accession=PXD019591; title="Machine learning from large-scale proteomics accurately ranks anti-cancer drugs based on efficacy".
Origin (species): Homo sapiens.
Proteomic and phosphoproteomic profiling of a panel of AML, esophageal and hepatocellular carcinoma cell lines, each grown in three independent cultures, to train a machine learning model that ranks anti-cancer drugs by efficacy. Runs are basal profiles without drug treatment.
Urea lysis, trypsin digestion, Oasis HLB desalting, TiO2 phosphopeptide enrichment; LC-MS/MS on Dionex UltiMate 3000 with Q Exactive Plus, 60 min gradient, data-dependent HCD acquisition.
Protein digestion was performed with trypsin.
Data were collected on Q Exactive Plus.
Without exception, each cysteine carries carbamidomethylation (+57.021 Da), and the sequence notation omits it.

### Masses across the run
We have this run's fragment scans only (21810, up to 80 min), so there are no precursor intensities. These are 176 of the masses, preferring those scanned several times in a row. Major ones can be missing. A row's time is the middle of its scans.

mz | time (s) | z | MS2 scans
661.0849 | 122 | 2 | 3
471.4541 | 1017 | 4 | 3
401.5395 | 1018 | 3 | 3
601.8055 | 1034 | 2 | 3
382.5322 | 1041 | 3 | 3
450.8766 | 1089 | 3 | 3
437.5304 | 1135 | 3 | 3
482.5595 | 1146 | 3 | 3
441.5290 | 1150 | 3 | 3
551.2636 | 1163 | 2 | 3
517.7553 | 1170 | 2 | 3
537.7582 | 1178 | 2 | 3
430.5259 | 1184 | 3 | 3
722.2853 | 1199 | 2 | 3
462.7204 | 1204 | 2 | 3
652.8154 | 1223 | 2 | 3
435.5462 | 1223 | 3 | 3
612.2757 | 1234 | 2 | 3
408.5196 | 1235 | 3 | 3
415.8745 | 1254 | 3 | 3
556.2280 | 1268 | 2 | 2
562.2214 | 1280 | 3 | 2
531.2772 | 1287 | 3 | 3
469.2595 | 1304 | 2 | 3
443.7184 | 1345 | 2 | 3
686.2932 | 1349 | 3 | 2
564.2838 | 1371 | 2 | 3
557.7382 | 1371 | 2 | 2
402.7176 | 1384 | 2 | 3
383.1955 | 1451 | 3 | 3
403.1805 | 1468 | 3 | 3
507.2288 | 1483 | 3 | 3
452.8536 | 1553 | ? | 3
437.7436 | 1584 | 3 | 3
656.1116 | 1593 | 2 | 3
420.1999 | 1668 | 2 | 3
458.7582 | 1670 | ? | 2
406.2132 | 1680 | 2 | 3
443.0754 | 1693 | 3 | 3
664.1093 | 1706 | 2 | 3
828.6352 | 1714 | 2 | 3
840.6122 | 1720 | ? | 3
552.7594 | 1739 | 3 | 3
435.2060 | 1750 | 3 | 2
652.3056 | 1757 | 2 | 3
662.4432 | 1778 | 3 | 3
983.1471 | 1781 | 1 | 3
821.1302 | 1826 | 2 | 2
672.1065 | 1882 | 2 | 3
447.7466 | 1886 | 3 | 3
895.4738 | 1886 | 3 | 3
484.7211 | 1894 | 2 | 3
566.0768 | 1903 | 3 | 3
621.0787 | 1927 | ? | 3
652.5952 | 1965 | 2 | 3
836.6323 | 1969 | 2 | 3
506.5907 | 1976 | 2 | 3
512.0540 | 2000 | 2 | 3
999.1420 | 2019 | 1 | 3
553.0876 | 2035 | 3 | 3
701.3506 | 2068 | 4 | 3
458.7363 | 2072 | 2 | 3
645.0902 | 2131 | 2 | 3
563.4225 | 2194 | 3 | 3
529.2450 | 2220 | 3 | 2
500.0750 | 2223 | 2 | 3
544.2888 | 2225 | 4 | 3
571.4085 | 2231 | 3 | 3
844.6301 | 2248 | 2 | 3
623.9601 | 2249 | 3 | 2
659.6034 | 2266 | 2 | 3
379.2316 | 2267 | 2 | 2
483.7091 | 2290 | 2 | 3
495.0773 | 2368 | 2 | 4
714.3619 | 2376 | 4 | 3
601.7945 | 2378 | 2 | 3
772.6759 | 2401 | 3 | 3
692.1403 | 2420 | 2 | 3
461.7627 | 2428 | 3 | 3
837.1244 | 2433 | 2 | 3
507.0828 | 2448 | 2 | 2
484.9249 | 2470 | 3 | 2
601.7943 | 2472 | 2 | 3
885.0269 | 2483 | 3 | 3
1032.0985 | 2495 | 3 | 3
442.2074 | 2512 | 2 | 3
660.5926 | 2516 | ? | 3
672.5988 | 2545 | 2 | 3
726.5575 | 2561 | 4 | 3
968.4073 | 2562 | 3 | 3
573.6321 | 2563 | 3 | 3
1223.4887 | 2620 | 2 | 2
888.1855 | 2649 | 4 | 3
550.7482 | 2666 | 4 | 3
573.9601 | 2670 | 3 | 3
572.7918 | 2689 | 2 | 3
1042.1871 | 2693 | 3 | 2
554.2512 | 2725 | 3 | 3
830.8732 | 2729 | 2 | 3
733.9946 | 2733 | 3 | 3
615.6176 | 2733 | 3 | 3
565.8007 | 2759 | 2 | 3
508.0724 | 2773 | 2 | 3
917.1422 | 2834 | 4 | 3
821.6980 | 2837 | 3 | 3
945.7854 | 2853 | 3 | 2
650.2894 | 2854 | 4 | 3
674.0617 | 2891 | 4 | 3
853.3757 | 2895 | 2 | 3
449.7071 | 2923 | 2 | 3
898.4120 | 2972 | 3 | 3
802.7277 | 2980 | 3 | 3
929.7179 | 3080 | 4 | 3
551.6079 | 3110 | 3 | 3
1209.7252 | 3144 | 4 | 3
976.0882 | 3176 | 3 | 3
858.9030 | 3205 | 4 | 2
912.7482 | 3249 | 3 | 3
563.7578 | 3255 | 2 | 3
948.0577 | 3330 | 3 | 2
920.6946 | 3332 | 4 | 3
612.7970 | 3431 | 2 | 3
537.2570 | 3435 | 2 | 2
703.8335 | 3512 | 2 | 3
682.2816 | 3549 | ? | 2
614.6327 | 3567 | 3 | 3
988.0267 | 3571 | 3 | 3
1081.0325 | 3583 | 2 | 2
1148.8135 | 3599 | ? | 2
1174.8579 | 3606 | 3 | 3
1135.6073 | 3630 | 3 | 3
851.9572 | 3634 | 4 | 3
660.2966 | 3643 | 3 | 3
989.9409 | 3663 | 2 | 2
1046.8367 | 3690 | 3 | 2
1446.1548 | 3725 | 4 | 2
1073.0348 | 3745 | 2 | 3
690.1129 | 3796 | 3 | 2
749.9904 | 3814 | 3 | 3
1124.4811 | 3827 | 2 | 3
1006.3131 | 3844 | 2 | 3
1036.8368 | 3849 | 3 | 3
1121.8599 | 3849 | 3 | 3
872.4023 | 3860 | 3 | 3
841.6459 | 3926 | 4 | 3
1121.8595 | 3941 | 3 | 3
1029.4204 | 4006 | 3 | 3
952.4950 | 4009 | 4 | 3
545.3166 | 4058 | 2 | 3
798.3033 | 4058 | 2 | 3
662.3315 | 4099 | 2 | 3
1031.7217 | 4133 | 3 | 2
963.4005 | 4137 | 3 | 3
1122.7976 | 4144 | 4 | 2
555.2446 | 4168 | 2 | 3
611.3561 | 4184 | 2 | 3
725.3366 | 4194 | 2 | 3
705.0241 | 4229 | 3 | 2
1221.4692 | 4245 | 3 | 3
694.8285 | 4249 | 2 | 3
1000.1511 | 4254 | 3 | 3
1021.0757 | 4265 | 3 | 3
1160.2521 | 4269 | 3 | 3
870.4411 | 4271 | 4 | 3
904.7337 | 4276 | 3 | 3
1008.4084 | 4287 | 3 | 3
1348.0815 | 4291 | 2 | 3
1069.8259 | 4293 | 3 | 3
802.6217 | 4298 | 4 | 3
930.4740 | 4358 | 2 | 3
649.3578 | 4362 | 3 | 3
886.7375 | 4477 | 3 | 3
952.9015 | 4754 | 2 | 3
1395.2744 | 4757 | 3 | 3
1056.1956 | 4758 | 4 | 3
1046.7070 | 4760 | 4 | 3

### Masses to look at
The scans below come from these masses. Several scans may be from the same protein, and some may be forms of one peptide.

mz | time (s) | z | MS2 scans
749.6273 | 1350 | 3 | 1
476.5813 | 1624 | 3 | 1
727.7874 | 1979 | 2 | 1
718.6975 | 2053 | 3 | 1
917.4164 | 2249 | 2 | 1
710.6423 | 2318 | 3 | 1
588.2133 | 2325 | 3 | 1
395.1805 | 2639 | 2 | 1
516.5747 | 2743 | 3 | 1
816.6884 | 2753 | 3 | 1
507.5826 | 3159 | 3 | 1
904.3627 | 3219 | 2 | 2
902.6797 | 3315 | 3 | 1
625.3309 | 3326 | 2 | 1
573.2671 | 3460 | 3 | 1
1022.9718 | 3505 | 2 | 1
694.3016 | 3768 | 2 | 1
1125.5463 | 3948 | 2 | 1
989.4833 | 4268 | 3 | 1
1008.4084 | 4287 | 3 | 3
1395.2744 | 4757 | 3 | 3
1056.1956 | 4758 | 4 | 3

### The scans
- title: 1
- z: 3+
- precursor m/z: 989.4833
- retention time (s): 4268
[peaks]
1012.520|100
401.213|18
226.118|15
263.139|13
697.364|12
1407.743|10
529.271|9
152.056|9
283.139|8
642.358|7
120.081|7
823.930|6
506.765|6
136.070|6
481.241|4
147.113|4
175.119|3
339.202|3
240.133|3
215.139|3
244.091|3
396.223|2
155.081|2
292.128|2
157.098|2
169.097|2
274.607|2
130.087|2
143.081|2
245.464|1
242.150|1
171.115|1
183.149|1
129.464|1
Peptide matches: unassigned

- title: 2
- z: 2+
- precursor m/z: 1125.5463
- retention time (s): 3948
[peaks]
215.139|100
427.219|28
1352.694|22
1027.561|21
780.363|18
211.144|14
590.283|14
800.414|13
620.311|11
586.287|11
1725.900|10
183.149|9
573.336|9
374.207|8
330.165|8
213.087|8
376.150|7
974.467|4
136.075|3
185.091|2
Peptide matches: {"HGLTSGSAS[Phospho]PPPPALPLYPDPV": 0.70, "HGLTSGS[Phospho]ASPPPPALPLYPDPV": 0.10, "HGLTS[Phospho]GSASPPPPALPLYPDPV": 0.05, "something unlisted": 0.15}
Annotation (best match): y2 at 215.139, y3 at 330.165, y4 at 427.219, y5 at 590.283, y7 at 800.414, b9-H3PO4 at 780.363, b11-H3PO4 at 974.467, b14-H3PO4 2+ at 620.311, b15-H3PO4 at 1352.694, b18-H3PO4 at 1725.900, LP-CO internal at 183.149, PD-CO internal at 185.091, LP internal at 211.144, PD internal at 213.087, PLY internal at 374.207, YPD internal at 376.150, PPPPAL internal at 573.336, PLYPD internal at 586.287, immonium Y at 136.075

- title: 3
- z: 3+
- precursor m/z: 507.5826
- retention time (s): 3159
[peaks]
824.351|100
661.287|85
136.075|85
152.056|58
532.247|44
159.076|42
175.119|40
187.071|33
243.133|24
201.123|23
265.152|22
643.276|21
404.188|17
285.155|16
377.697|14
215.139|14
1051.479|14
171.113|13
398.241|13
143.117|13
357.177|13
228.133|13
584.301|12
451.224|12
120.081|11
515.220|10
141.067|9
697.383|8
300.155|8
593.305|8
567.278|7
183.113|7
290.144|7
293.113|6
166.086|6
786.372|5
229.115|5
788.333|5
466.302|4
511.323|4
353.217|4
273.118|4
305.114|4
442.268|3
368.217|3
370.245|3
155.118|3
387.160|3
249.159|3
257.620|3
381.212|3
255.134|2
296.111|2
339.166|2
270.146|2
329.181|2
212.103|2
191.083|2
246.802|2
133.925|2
Peptide matches: {"DALGLNIYEQNDR": 0.99}
Annotation: y1 at 175.119, y2 at 290.144, y3 at 404.188, y4 at 532.247, y5 at 661.287, y6 at 824.351, y8 at 1051.479, b2 at 187.071, b3 at 300.155, b4 at 357.177, b6 at 584.301, b7 at 697.383, y2-NH3 at 273.118, y3-NH3 at 387.160, y4-NH3 at 515.220, y4-H2O 2+ at 257.620, y5-H2O at 643.276, b4-H2O at 339.166, b6-NH3 at 567.278, a2 at 159.076, a4 at 329.181, LG-CO internal at 143.117, LG internal at 171.113, LN internal at 228.133, GLN internal at 285.155, YE internal at 293.113, LGLN internal at 398.241, immonium Y at 136.075

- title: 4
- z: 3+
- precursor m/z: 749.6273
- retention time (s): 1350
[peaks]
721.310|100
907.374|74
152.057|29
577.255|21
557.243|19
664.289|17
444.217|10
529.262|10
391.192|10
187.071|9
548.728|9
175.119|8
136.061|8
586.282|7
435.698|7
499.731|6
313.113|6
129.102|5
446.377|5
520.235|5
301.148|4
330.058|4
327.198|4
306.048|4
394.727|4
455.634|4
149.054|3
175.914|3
Peptide matches: {"KGDVEGSQS[Phospho]QDEGEGSGESER": 0.55, "KGDVEGS[Phospho]QSQDEGEGSGESER": 0.40}
Annotation (best match): y1 at 175.119, y3 at 391.192, y4 at 520.235, y5 at 577.255, y6 at 664.289, y7 at 721.310, y9 at 907.374, b3 at 301.148, b5 at 529.262, b6 at 586.282, b9-H3PO4 2+ at 435.698, b10-H3PO4 2+ at 499.731, b11-H3PO4 2+ at 557.243, EG internal at 187.071

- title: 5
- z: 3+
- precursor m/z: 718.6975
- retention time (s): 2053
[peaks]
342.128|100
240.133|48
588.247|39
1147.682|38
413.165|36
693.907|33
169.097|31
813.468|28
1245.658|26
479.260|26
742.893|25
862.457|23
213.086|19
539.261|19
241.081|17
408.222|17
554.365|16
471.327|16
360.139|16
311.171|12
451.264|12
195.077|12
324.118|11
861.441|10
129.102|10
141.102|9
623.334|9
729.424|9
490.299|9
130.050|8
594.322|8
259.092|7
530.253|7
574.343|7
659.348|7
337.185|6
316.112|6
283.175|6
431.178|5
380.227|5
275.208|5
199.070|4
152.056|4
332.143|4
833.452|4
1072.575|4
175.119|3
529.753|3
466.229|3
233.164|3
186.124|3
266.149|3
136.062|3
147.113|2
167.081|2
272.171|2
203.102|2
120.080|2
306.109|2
Peptide matches: {"[Acetyl]-SETAPAAPAAPAPAEKT[Phospho]PVKK": 0.99}
Annotation: y1 at 147.113, y2 at 275.208, y4 at 471.327, y11 at 1245.658, y11 2+ at 623.334, y14 2+ at 742.893, y17 2+ at 862.457, b1 at 130.050, b2 at 259.092, b3 at 360.139, b4 at 431.178, y1-H2O at 129.102, y5-H3PO4 at 554.365, y9-H3PO4 2+ at 490.299, y11-H3PO4 at 1147.682, y11-H3PO4 2+ at 574.343, y14-H3PO4 2+ at 693.907, y15-H3PO4 2+ at 729.424, y17-H3PO4 2+ at 813.468, b2-H2O at 241.081, b3-H2O at 342.128, b4-H2O at 413.165, a3 at 332.143, AP-CO internal at 141.102, AP internal at 169.097, APA internal at 240.133, PAP internal at 266.149, APAA internal at 311.171, PAAP internal at 337.185, PAAPA internal at 408.222, PAPAE internal at 466.229, PAAPAA internal at 479.260, PAPAEK internal at 594.322

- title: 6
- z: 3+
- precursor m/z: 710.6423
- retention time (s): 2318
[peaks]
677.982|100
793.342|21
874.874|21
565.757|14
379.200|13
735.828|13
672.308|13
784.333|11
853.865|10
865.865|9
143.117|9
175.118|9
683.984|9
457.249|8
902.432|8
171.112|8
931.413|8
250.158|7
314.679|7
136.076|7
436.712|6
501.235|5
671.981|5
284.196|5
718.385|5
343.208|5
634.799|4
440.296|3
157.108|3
Peptide matches: {"RGLLYDS[Phospho]DEEDEERPAR": 0.98}
Annotation: y1 at 175.118, y3 at 343.208, y4 2+ at 250.158, y5 2+ at 314.679, y6 2+ at 379.200, y7 2+ at 436.712, y8 2+ at 501.235, y9 2+ at 565.757, b4 at 440.296, b6 at 718.385, y1-H2O at 157.108, b8-H3PO4 at 902.432, p-H3PO4 3+ at 677.982, GL-CO internal at 143.117, GL internal at 171.112, GLL internal at 284.196, immonium Y at 136.076

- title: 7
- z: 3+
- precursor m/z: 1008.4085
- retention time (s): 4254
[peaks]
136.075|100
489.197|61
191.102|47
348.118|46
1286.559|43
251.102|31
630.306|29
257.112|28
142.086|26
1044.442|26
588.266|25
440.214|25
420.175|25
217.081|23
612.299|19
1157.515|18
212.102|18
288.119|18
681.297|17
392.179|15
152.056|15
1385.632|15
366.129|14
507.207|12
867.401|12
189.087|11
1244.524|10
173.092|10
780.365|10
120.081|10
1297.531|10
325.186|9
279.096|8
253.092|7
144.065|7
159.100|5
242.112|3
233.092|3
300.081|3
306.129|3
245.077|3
Peptide matches: not identified

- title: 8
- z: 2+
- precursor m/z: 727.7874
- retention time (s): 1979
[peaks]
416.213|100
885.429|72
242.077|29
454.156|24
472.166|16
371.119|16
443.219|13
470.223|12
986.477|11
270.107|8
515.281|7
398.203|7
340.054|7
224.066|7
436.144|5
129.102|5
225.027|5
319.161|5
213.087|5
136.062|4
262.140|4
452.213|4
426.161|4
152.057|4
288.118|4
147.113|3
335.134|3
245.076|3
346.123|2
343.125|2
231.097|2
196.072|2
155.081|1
Peptide matches: {"S[Phospho]GDETPGSEVPGDK": 0.99}
Annotation: y1 at 147.113, y2 at 262.140, y3 at 319.161, y4 at 416.213, y5 at 515.281, y9 at 885.429, y9 2+ at 443.219, y10 at 986.477, b2 at 225.027, b3 at 340.054, y1-H2O at 129.102, y4-H2O at 398.203, b3-H3PO4 at 242.077, b4-H3PO4 at 371.119, b5-H3PO4 at 472.166, PG internal at 155.081, ET-H2O internal at 213.087, ET internal at 231.097, DE internal at 245.076, PGD internal at 270.107, DET internal at 346.123, PGSEV internal at 470.223

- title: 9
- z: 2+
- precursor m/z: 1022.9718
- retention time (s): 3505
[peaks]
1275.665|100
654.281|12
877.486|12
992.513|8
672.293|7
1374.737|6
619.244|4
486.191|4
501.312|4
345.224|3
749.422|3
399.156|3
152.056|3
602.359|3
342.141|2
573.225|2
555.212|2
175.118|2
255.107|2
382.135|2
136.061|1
Peptide matches: {"GSGS[Phospho]QSSVPSVDQFTGVGIR": 0.35, "GSGSQS[Phospho]SVPSVDQFTGVGIR": 0.30, "GS[Phospho]GSQSSVPSVDQFTGVGIR": 0.20, "GSGSQSS[Phospho]VPSVDQFTGVGIR": 0.10}
Annotation (best match): y1 at 175.118, y3 at 345.224, y5 at 501.312, y6 at 602.359, y7 at 749.422, y8 at 877.486, y9 at 992.513, y12 at 1275.665, y13 at 1374.737, b5-H3PO4 at 399.156, b6-H3PO4 at 486.191, b7-H3PO4 at 573.225, b8-H3PO4 at 672.293

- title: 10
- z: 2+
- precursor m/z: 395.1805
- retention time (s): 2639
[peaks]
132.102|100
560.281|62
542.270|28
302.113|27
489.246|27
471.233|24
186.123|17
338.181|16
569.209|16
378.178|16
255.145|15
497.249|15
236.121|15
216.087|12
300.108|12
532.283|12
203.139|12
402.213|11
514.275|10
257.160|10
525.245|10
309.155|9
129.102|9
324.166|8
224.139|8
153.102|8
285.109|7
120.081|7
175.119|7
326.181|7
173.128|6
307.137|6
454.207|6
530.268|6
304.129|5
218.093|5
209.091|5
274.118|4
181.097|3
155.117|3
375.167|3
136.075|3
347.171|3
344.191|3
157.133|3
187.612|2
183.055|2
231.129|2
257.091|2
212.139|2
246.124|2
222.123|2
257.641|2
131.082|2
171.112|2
Peptide matches: {"KGS[Phospho]FSAL": 0.95}
Annotation: y1 at 132.102, y2 at 203.139, b2 at 186.123, b3-H3PO4 at 255.145, b4-H3PO4 at 402.213, b5-H3PO4 at 489.246, b5-H2O at 569.209, b5-H2O 2+ at 285.109, b6-H3PO4 at 560.281, immonium F at 120.081

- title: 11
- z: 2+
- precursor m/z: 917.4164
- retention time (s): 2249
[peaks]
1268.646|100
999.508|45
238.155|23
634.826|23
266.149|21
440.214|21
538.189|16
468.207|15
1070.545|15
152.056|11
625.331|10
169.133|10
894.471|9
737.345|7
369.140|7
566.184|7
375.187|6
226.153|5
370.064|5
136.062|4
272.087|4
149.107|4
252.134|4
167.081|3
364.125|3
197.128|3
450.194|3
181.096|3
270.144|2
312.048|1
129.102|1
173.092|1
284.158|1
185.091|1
Peptide matches: {"SDS[Phospho]PVPTAPTSGGPKPSTA": 0.75, "S[Phospho]DSPVPTAPTSGGPKPSTA": 0.15}
Annotation (best match): y4 at 375.187, y11 at 999.508, y12 at 1070.545, y14 at 1268.646, y14 2+ at 634.826, b3 at 370.064, b5 at 566.184, y2-H2O at 173.092, b3-H3PO4 at 272.087, b4-H3PO4 at 369.140, b5-H3PO4 at 468.207, b8-H3PO4 at 737.345, a5 at 538.189, PS-H2O internal at 167.081, PV-CO internal at 169.133, PS internal at 185.091, PV internal at 197.128, PK internal at 226.153, PTA-H2O internal at 252.134, PTA internal at 270.144, S[Phospho]PV internal at 364.125

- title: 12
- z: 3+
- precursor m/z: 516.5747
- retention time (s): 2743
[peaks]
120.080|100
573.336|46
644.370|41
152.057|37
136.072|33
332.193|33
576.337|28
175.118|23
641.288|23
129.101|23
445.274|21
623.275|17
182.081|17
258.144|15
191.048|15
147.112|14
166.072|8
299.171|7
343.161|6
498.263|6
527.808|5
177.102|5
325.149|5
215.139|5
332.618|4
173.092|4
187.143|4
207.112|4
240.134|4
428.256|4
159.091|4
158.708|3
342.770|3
Peptide matches: {"ATSTATS[Phospho]GFAGAIGQK": 0.30, "ATS[Phospho]TATSGFAGAIGQK": 0.25, "ATSTAT[Phospho]SGFAGAIGQK": 0.25, "ATST[Phospho]ATSGFAGAIGQK": 0.10}
Annotation (best match): y1 at 147.112, y3 at 332.193, y4 at 445.274, y6 at 573.336, y7 at 644.370, b2 at 173.092, y1-H2O at 129.101, y2-NH3 at 258.144, y4-NH3 at 428.256, b4-H2O at 343.161, IGQ internal at 299.171, immonium F at 120.080

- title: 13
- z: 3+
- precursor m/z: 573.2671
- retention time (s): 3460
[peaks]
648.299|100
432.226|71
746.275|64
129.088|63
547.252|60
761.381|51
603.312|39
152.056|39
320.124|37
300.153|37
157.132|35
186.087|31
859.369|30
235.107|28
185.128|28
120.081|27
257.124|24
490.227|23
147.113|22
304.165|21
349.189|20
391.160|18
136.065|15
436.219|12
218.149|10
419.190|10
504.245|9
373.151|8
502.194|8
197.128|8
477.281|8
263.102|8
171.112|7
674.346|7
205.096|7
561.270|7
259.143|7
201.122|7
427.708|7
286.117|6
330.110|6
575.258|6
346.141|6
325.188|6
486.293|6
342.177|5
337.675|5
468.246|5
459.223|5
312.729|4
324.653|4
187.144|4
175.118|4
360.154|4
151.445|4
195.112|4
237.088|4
Peptide matches: {"LADFGVAGQLTDT[Phospho]MAK": 0.99}
Annotation: y1 at 147.113, y2 at 218.149, y3 at 349.189, y6 at 746.275, y7 at 859.369, b2 at 185.128, b3 at 300.153, b5 at 504.245, b6 at 603.312, b7 at 674.346, y2-NH3 at 201.122, y4-H3PO4 at 432.226, y5-H3PO4 at 547.252, y6-H3PO4 at 648.299, y6-H3PO4 2+ at 324.653, y7-H3PO4 at 761.381, a2 at 157.132, VA internal at 171.112, GQ internal at 186.087, FG internal at 205.096, DF-CO internal at 235.107, AGQ internal at 257.124, DF internal at 263.102, FGV internal at 304.165, DFG internal at 320.124, ADFG internal at 391.160, DFGV internal at 419.190, immonium F at 120.081

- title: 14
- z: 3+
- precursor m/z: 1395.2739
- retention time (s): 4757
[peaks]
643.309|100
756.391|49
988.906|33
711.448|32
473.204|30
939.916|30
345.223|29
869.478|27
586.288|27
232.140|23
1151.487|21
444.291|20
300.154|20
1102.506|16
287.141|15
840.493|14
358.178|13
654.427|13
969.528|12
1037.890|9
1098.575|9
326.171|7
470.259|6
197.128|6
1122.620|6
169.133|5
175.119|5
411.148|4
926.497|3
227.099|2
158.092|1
Peptide matches: {"[Acetyl]-MLADLGLIGTIGEDDEVPVEPES[Phospho]DS[Phospho]GDEEEEGPIVLGR": 0.99}
Annotation: y1 at 175.119, y2 at 232.140, y3 at 345.223, y4 at 444.291, y6 at 654.427, y7 at 711.448, y8 at 840.493, y9 at 969.528, y10 at 1098.575, y18 2+ at 1037.890, b2 at 287.141, b3 at 358.178, b4 at 473.204, b5 at 586.288, b6 at 643.309, b7 at 756.391, b8 at 869.478, b9 at 926.497, y1-NH3 at 158.092, y18-H3PO4 2+ at 988.906, y21-H3PO4 2+ at 1151.487, b11-H2O at 1122.620, VP-CO internal at 169.133, VP internal at 197.128, EP internal at 227.099, LAD internal at 300.154, EVP internal at 326.171

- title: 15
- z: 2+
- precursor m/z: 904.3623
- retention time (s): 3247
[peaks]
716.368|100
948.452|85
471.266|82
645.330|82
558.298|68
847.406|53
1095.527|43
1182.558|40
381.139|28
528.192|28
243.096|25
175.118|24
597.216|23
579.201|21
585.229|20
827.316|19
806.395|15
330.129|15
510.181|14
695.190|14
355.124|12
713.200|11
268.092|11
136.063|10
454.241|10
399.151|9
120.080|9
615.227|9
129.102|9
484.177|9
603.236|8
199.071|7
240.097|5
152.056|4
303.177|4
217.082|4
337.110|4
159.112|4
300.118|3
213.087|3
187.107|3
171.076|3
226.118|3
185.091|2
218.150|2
Peptide matches: {"[Acetyl]-AESS[Phospho]ESFTMASSPAQR": 0.95}
Annotation: y1 at 175.118, y2 at 303.177, y4 at 471.266, y5 at 558.298, y6 at 645.330, y7 at 716.368, y8 at 847.406, y9 at 948.452, y10 at 1095.527, y11 at 1182.558, b2 at 243.096, b3 at 330.129, b6 at 713.200, y4-NH3 at 454.241, b4-H3PO4 at 399.151, b5-H3PO4 at 528.192, b6-H3PO4 at 615.227, b6-H2O at 695.190, SP internal at 185.091, ES-H2O internal at 199.071, ES internal at 217.082, immonium F at 120.080

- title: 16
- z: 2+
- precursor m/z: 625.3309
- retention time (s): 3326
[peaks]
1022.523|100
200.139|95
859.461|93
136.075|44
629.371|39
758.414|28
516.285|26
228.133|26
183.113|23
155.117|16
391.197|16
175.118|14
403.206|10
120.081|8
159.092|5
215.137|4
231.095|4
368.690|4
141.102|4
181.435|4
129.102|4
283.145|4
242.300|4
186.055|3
Peptide matches: {"NLYTELLNNR": 0.99}
Annotation: y1 at 175.118, y3 at 403.206, y4 at 516.285, y5 at 629.371, y6 at 758.414, y7 at 859.461, y8 at 1022.523, b2 at 228.133, b3 at 391.197, a2 at 200.139, TE internal at 231.095, immonium Y at 136.075

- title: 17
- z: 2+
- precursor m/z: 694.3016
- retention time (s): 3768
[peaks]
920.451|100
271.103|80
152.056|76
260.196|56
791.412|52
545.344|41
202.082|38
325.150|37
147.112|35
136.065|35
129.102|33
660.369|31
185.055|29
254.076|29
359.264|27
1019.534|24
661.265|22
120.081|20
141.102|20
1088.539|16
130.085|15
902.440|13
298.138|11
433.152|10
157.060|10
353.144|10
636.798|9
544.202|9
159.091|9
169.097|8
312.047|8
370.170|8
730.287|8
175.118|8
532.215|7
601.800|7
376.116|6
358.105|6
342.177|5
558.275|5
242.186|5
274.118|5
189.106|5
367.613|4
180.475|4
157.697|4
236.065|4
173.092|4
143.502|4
Peptide matches: {"SNS[Phospho]VEMDWVLK": 0.99}
Annotation: y1 at 147.112, y2 at 260.196, y3 at 359.264, y4 at 545.344, y5 at 660.369, y6 at 791.412, y7 at 920.451, b2 at 202.082, y1-H2O at 129.102, y1-NH3 at 130.085, y2-H2O at 242.186, y7-H2O at 902.440, y9-H3PO4 at 1088.539, y10-H3PO4 2+ at 601.800, b2-NH3 at 185.055, b3-H3PO4 at 271.103, b4-H3PO4 at 370.170, EMD-H2O internal at 358.105, EMD internal at 376.116, MDW internal at 433.152, immonium W at 159.091

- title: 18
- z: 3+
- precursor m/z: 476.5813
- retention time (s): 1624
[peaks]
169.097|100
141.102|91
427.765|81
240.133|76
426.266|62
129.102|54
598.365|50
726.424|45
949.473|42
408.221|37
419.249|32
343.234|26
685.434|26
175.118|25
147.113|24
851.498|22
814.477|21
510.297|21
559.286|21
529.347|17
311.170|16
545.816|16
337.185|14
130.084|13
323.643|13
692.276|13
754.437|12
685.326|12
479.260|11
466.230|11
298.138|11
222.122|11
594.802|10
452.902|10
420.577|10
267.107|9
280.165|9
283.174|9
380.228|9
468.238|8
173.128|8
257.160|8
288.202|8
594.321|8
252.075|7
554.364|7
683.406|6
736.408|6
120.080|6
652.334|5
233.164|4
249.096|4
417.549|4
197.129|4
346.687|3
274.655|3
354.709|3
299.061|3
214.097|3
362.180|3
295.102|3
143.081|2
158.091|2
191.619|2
Peptide matches: {"APAAPAPAEKT[Phospho]PVK": 0.99}
Annotation: y1 at 147.113, y3 at 343.234, y5 at 652.334, y8 at 949.473, y10 2+ at 559.286, y11 2+ at 594.802, y13 3+ at 452.902, b2 at 169.097, b3 at 240.133, b4 at 311.170, b5 at 408.221, b6 at 479.260, y1-H2O at 129.102, y1-NH3 at 130.084, y4-H3PO4 at 426.266, y5-H3PO4 at 554.364, y6-H3PO4 at 683.406, y7-H3PO4 at 754.437, y8-H3PO4 at 851.498, y8-H2O 2+ at 466.230, y10-H3PO4 2+ at 510.297, y11-H3PO4 2+ at 545.816, b3-H2O at 222.122, a2 at 141.102, a4 at 283.174, a5 at 380.228, AA internal at 143.081, PV internal at 197.129, PAE internal at 298.138, PAAP internal at 337.185, PAPAEK internal at 594.321

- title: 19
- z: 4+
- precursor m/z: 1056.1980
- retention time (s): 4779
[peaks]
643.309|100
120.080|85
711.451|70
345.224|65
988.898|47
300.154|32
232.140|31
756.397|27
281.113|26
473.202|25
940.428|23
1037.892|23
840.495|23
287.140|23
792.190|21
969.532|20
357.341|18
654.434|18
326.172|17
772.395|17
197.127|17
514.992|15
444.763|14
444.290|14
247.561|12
Peptide matches: {"MLADLGLIGT[Phospho]IGEDDEVPVEPES[Phospho]DS[Phospho]GDEEEEGPIVLGR": 0.40, "something unlisted": 0.60}
Annotation: y2 at 232.140, y3 at 345.224, y4 at 444.290, y6 at 654.434, y7 at 711.451, y8 at 840.495, y9 at 969.532, y18 2+ at 1037.892, y18-H3PO4 2+ at 988.898, LAD internal at 300.154, EVP internal at 326.172

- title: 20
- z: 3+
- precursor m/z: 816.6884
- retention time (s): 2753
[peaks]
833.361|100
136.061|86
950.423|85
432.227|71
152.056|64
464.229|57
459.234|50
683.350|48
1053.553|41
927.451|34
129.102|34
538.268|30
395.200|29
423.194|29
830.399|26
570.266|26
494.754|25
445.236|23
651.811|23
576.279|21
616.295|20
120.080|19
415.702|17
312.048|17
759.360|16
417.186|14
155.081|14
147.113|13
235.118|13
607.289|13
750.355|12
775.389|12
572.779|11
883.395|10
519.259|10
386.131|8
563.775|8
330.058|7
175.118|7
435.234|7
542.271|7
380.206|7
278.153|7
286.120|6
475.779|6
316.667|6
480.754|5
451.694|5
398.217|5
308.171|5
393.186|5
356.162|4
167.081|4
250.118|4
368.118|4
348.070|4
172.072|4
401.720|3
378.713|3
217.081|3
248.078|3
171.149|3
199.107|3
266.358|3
Peptide matches: {"DGLHFLPHASS[Phospho]SAQSPCGSPGMK": 0.50, "DGLHFLPHASSSAQS[Phospho]PCGSPGMK": 0.25, "DGLHFLPHASSS[Phospho]AQSPCGSPGMK": 0.15, "DGLHFLPHAS[Phospho]SSAQSPCGSPGMK": 0.05}
Annotation (best match): y1 at 147.113, y2 at 278.153, y4 at 432.227, y5 at 519.259, y6 at 576.279, y8 at 833.361, y8 2+ at 417.186, b4 at 423.194, b5 at 570.266, b6 at 683.350, b8 2+ at 459.234, b9 2+ at 494.754, b10 2+ at 538.268, y1-H2O at 129.102, y9-H2O 2+ at 451.694, b11-H3PO4 2+ at 572.779, b12-H3PO4 2+ at 616.295, b13-H3PO4 2+ at 651.811, b15-H3PO4 2+ at 759.360, a4 at 395.200, a5 at 542.271, PG internal at 155.081, PH internal at 235.118, PGM internal at 286.120, GLH internal at 308.171, PHAS internal at 393.186, LHF internal at 398.217, immonium F at 120.080

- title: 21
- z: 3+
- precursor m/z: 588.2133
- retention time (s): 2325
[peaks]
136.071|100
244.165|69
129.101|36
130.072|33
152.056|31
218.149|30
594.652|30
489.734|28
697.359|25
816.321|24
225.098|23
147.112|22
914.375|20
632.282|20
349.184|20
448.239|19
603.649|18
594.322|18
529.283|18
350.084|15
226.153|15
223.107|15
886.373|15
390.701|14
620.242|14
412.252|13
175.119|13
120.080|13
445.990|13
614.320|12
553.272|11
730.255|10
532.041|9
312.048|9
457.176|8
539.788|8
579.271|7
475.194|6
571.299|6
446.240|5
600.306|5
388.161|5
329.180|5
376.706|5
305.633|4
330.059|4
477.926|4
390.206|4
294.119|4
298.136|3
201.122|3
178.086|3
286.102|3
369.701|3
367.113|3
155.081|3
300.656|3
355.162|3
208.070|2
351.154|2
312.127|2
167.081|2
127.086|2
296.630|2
Peptide matches: {"YSHSYLS[Phospho]DS[Phospho]DTEAK": 0.65, "YSHS[Phospho]YLSDS[Phospho]DTEAK": 0.10, "YSHSY[Phospho]LSDS[Phospho]DTEAK": 0.05, "something unlisted": 0.20}
Annotation (best match): y1 at 147.112, y2 at 218.149, y4 at 448.239, b3 at 388.161, b4 at 475.194, y1-H2O at 129.101, y2-NH3 at 201.122, y3-H2O at 329.180, y6-H3PO4 at 632.282, b5-H2O at 620.242, a2 at 223.107

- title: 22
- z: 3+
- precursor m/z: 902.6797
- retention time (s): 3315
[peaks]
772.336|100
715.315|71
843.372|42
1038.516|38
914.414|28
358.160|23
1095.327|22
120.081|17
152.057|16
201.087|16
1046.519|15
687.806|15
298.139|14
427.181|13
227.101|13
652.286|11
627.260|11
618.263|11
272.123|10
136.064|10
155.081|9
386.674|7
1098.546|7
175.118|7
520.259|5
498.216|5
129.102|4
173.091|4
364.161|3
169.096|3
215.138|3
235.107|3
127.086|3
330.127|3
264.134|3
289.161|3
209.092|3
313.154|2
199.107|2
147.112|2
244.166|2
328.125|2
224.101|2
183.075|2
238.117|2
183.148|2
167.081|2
Peptide matches: {"FSFCCS[Phospho]PEPEAEAEAAAGPGPCER": 0.85, "something unlisted": 0.15}
Annotation: y1 at 175.118, y5 at 618.263, y6 at 715.315, y6 2+ at 358.160, y7 at 772.336, y7 2+ at 386.674, y8 at 843.372, y9 at 914.414, b2 at 235.107, b8 at 1095.327, y4-H2O 2+ at 272.123, b3-H2O at 364.161, GP-CO internal at 127.086, GP internal at 155.081, EA-CO internal at 173.091, EA-H2O internal at 183.075, PE-CO internal at 199.107, EA internal at 201.087, PE-H2O internal at 209.092, PE internal at 227.101, PEA internal at 298.139, EAE internal at 330.127, EPEA internal at 427.181, PEAEA internal at 498.216, PEAEAE internal at 627.260, immonium F at 120.081

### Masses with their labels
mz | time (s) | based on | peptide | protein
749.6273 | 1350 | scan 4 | KGDVEGSQS[Phospho]QDEGEGSGESER (site uncertain) | SMC3
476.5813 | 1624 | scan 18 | APAAPAPAEKT[Phospho]PVK | H1-4
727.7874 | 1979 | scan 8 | S[Phospho]GDETPGSEVPGDK | HNRNPUL2
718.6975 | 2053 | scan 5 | [Acetyl]-SETAPAAPAAPAPAEKT[Phospho]PVKK | H1-4
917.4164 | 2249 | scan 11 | SDS[Phospho]PVPTAPTSGGPKPSTA (site uncertain) | METTL3
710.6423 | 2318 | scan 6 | RGLLYDS[Phospho]DEEDEERPAR | MCM2
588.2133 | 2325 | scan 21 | YSHSYLS[Phospho]DS[Phospho]DTEAK (site uncertain) | MYO18A
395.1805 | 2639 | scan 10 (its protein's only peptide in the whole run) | KGS[Phospho]FSAL | CUL4A (rests on one peptide)
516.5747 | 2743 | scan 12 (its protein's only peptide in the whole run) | ATSTATS[Phospho]GFAGAIGQK (site uncertain) | HSD17B4 (rests on one peptide)
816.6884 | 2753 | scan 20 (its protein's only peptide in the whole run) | DGLHFLPHASS[Phospho]SAQSPCGSPGMK (site uncertain) | CCDC88A (rests on one peptide)
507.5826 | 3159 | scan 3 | DALGLNIYEQNDR | MSN
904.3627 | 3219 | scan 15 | [Acetyl]-AESS[Phospho]ESFTMASSPAQR | MCM2
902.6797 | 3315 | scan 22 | FSFCCS[Phospho]PEPEAEAEAAAGPGPCER | SQSTM1
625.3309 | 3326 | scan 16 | NLYTELLNNR | PTCD3
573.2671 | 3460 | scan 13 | LADFGVAGQLTDT[Phospho]MAK | STK4 (or a close relative)
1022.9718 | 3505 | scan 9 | GSGS[Phospho]QSSVPSVDQFTGVGIR (site uncertain) | SMC3
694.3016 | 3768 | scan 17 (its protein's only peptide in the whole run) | SNS[Phospho]VEMDWVLK | HNRNPH2 (rests on one peptide)
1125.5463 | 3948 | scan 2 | HGLTSGSAS[Phospho]PPPPALPLYPDPV (site uncertain) | ZNF592
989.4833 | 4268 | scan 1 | unassigned | -
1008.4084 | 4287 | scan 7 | unassigned | -
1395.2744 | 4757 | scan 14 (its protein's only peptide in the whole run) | [Acetyl]-MLADLGLIGTIGEDDEVPVEPES[Phospho]DS[Phospho]GDEEEEGPIVLGR | DDX27 (rests on one peptide)
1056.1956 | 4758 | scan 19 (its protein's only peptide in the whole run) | MLADLGLIGT[Phospho]IGEDDEVPVEPES[Phospho]DS[Phospho]GDEEEEGPIVLGR (only a guess) | DDX27, if the peptide is right (rests on one peptide)

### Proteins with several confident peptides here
- Scans 4 and 9: 2 peptides of Structural maintenance of chromosomes protein 3 (SMC3, Q9UQE7). These scans cover residues 1059-1099 of its 1217 residues.
- Scans 5 and 18: 2 peptides of Histone H1.4 (H1-4, P10412). These scans cover residues 2-22 of its 219 residues.
- Scans 6 and 15: 2 peptides of DNA replication licensing factor MCM2 (MCM2, P49736). These scans cover residues 2-17 and 133-149 of its 904 residues.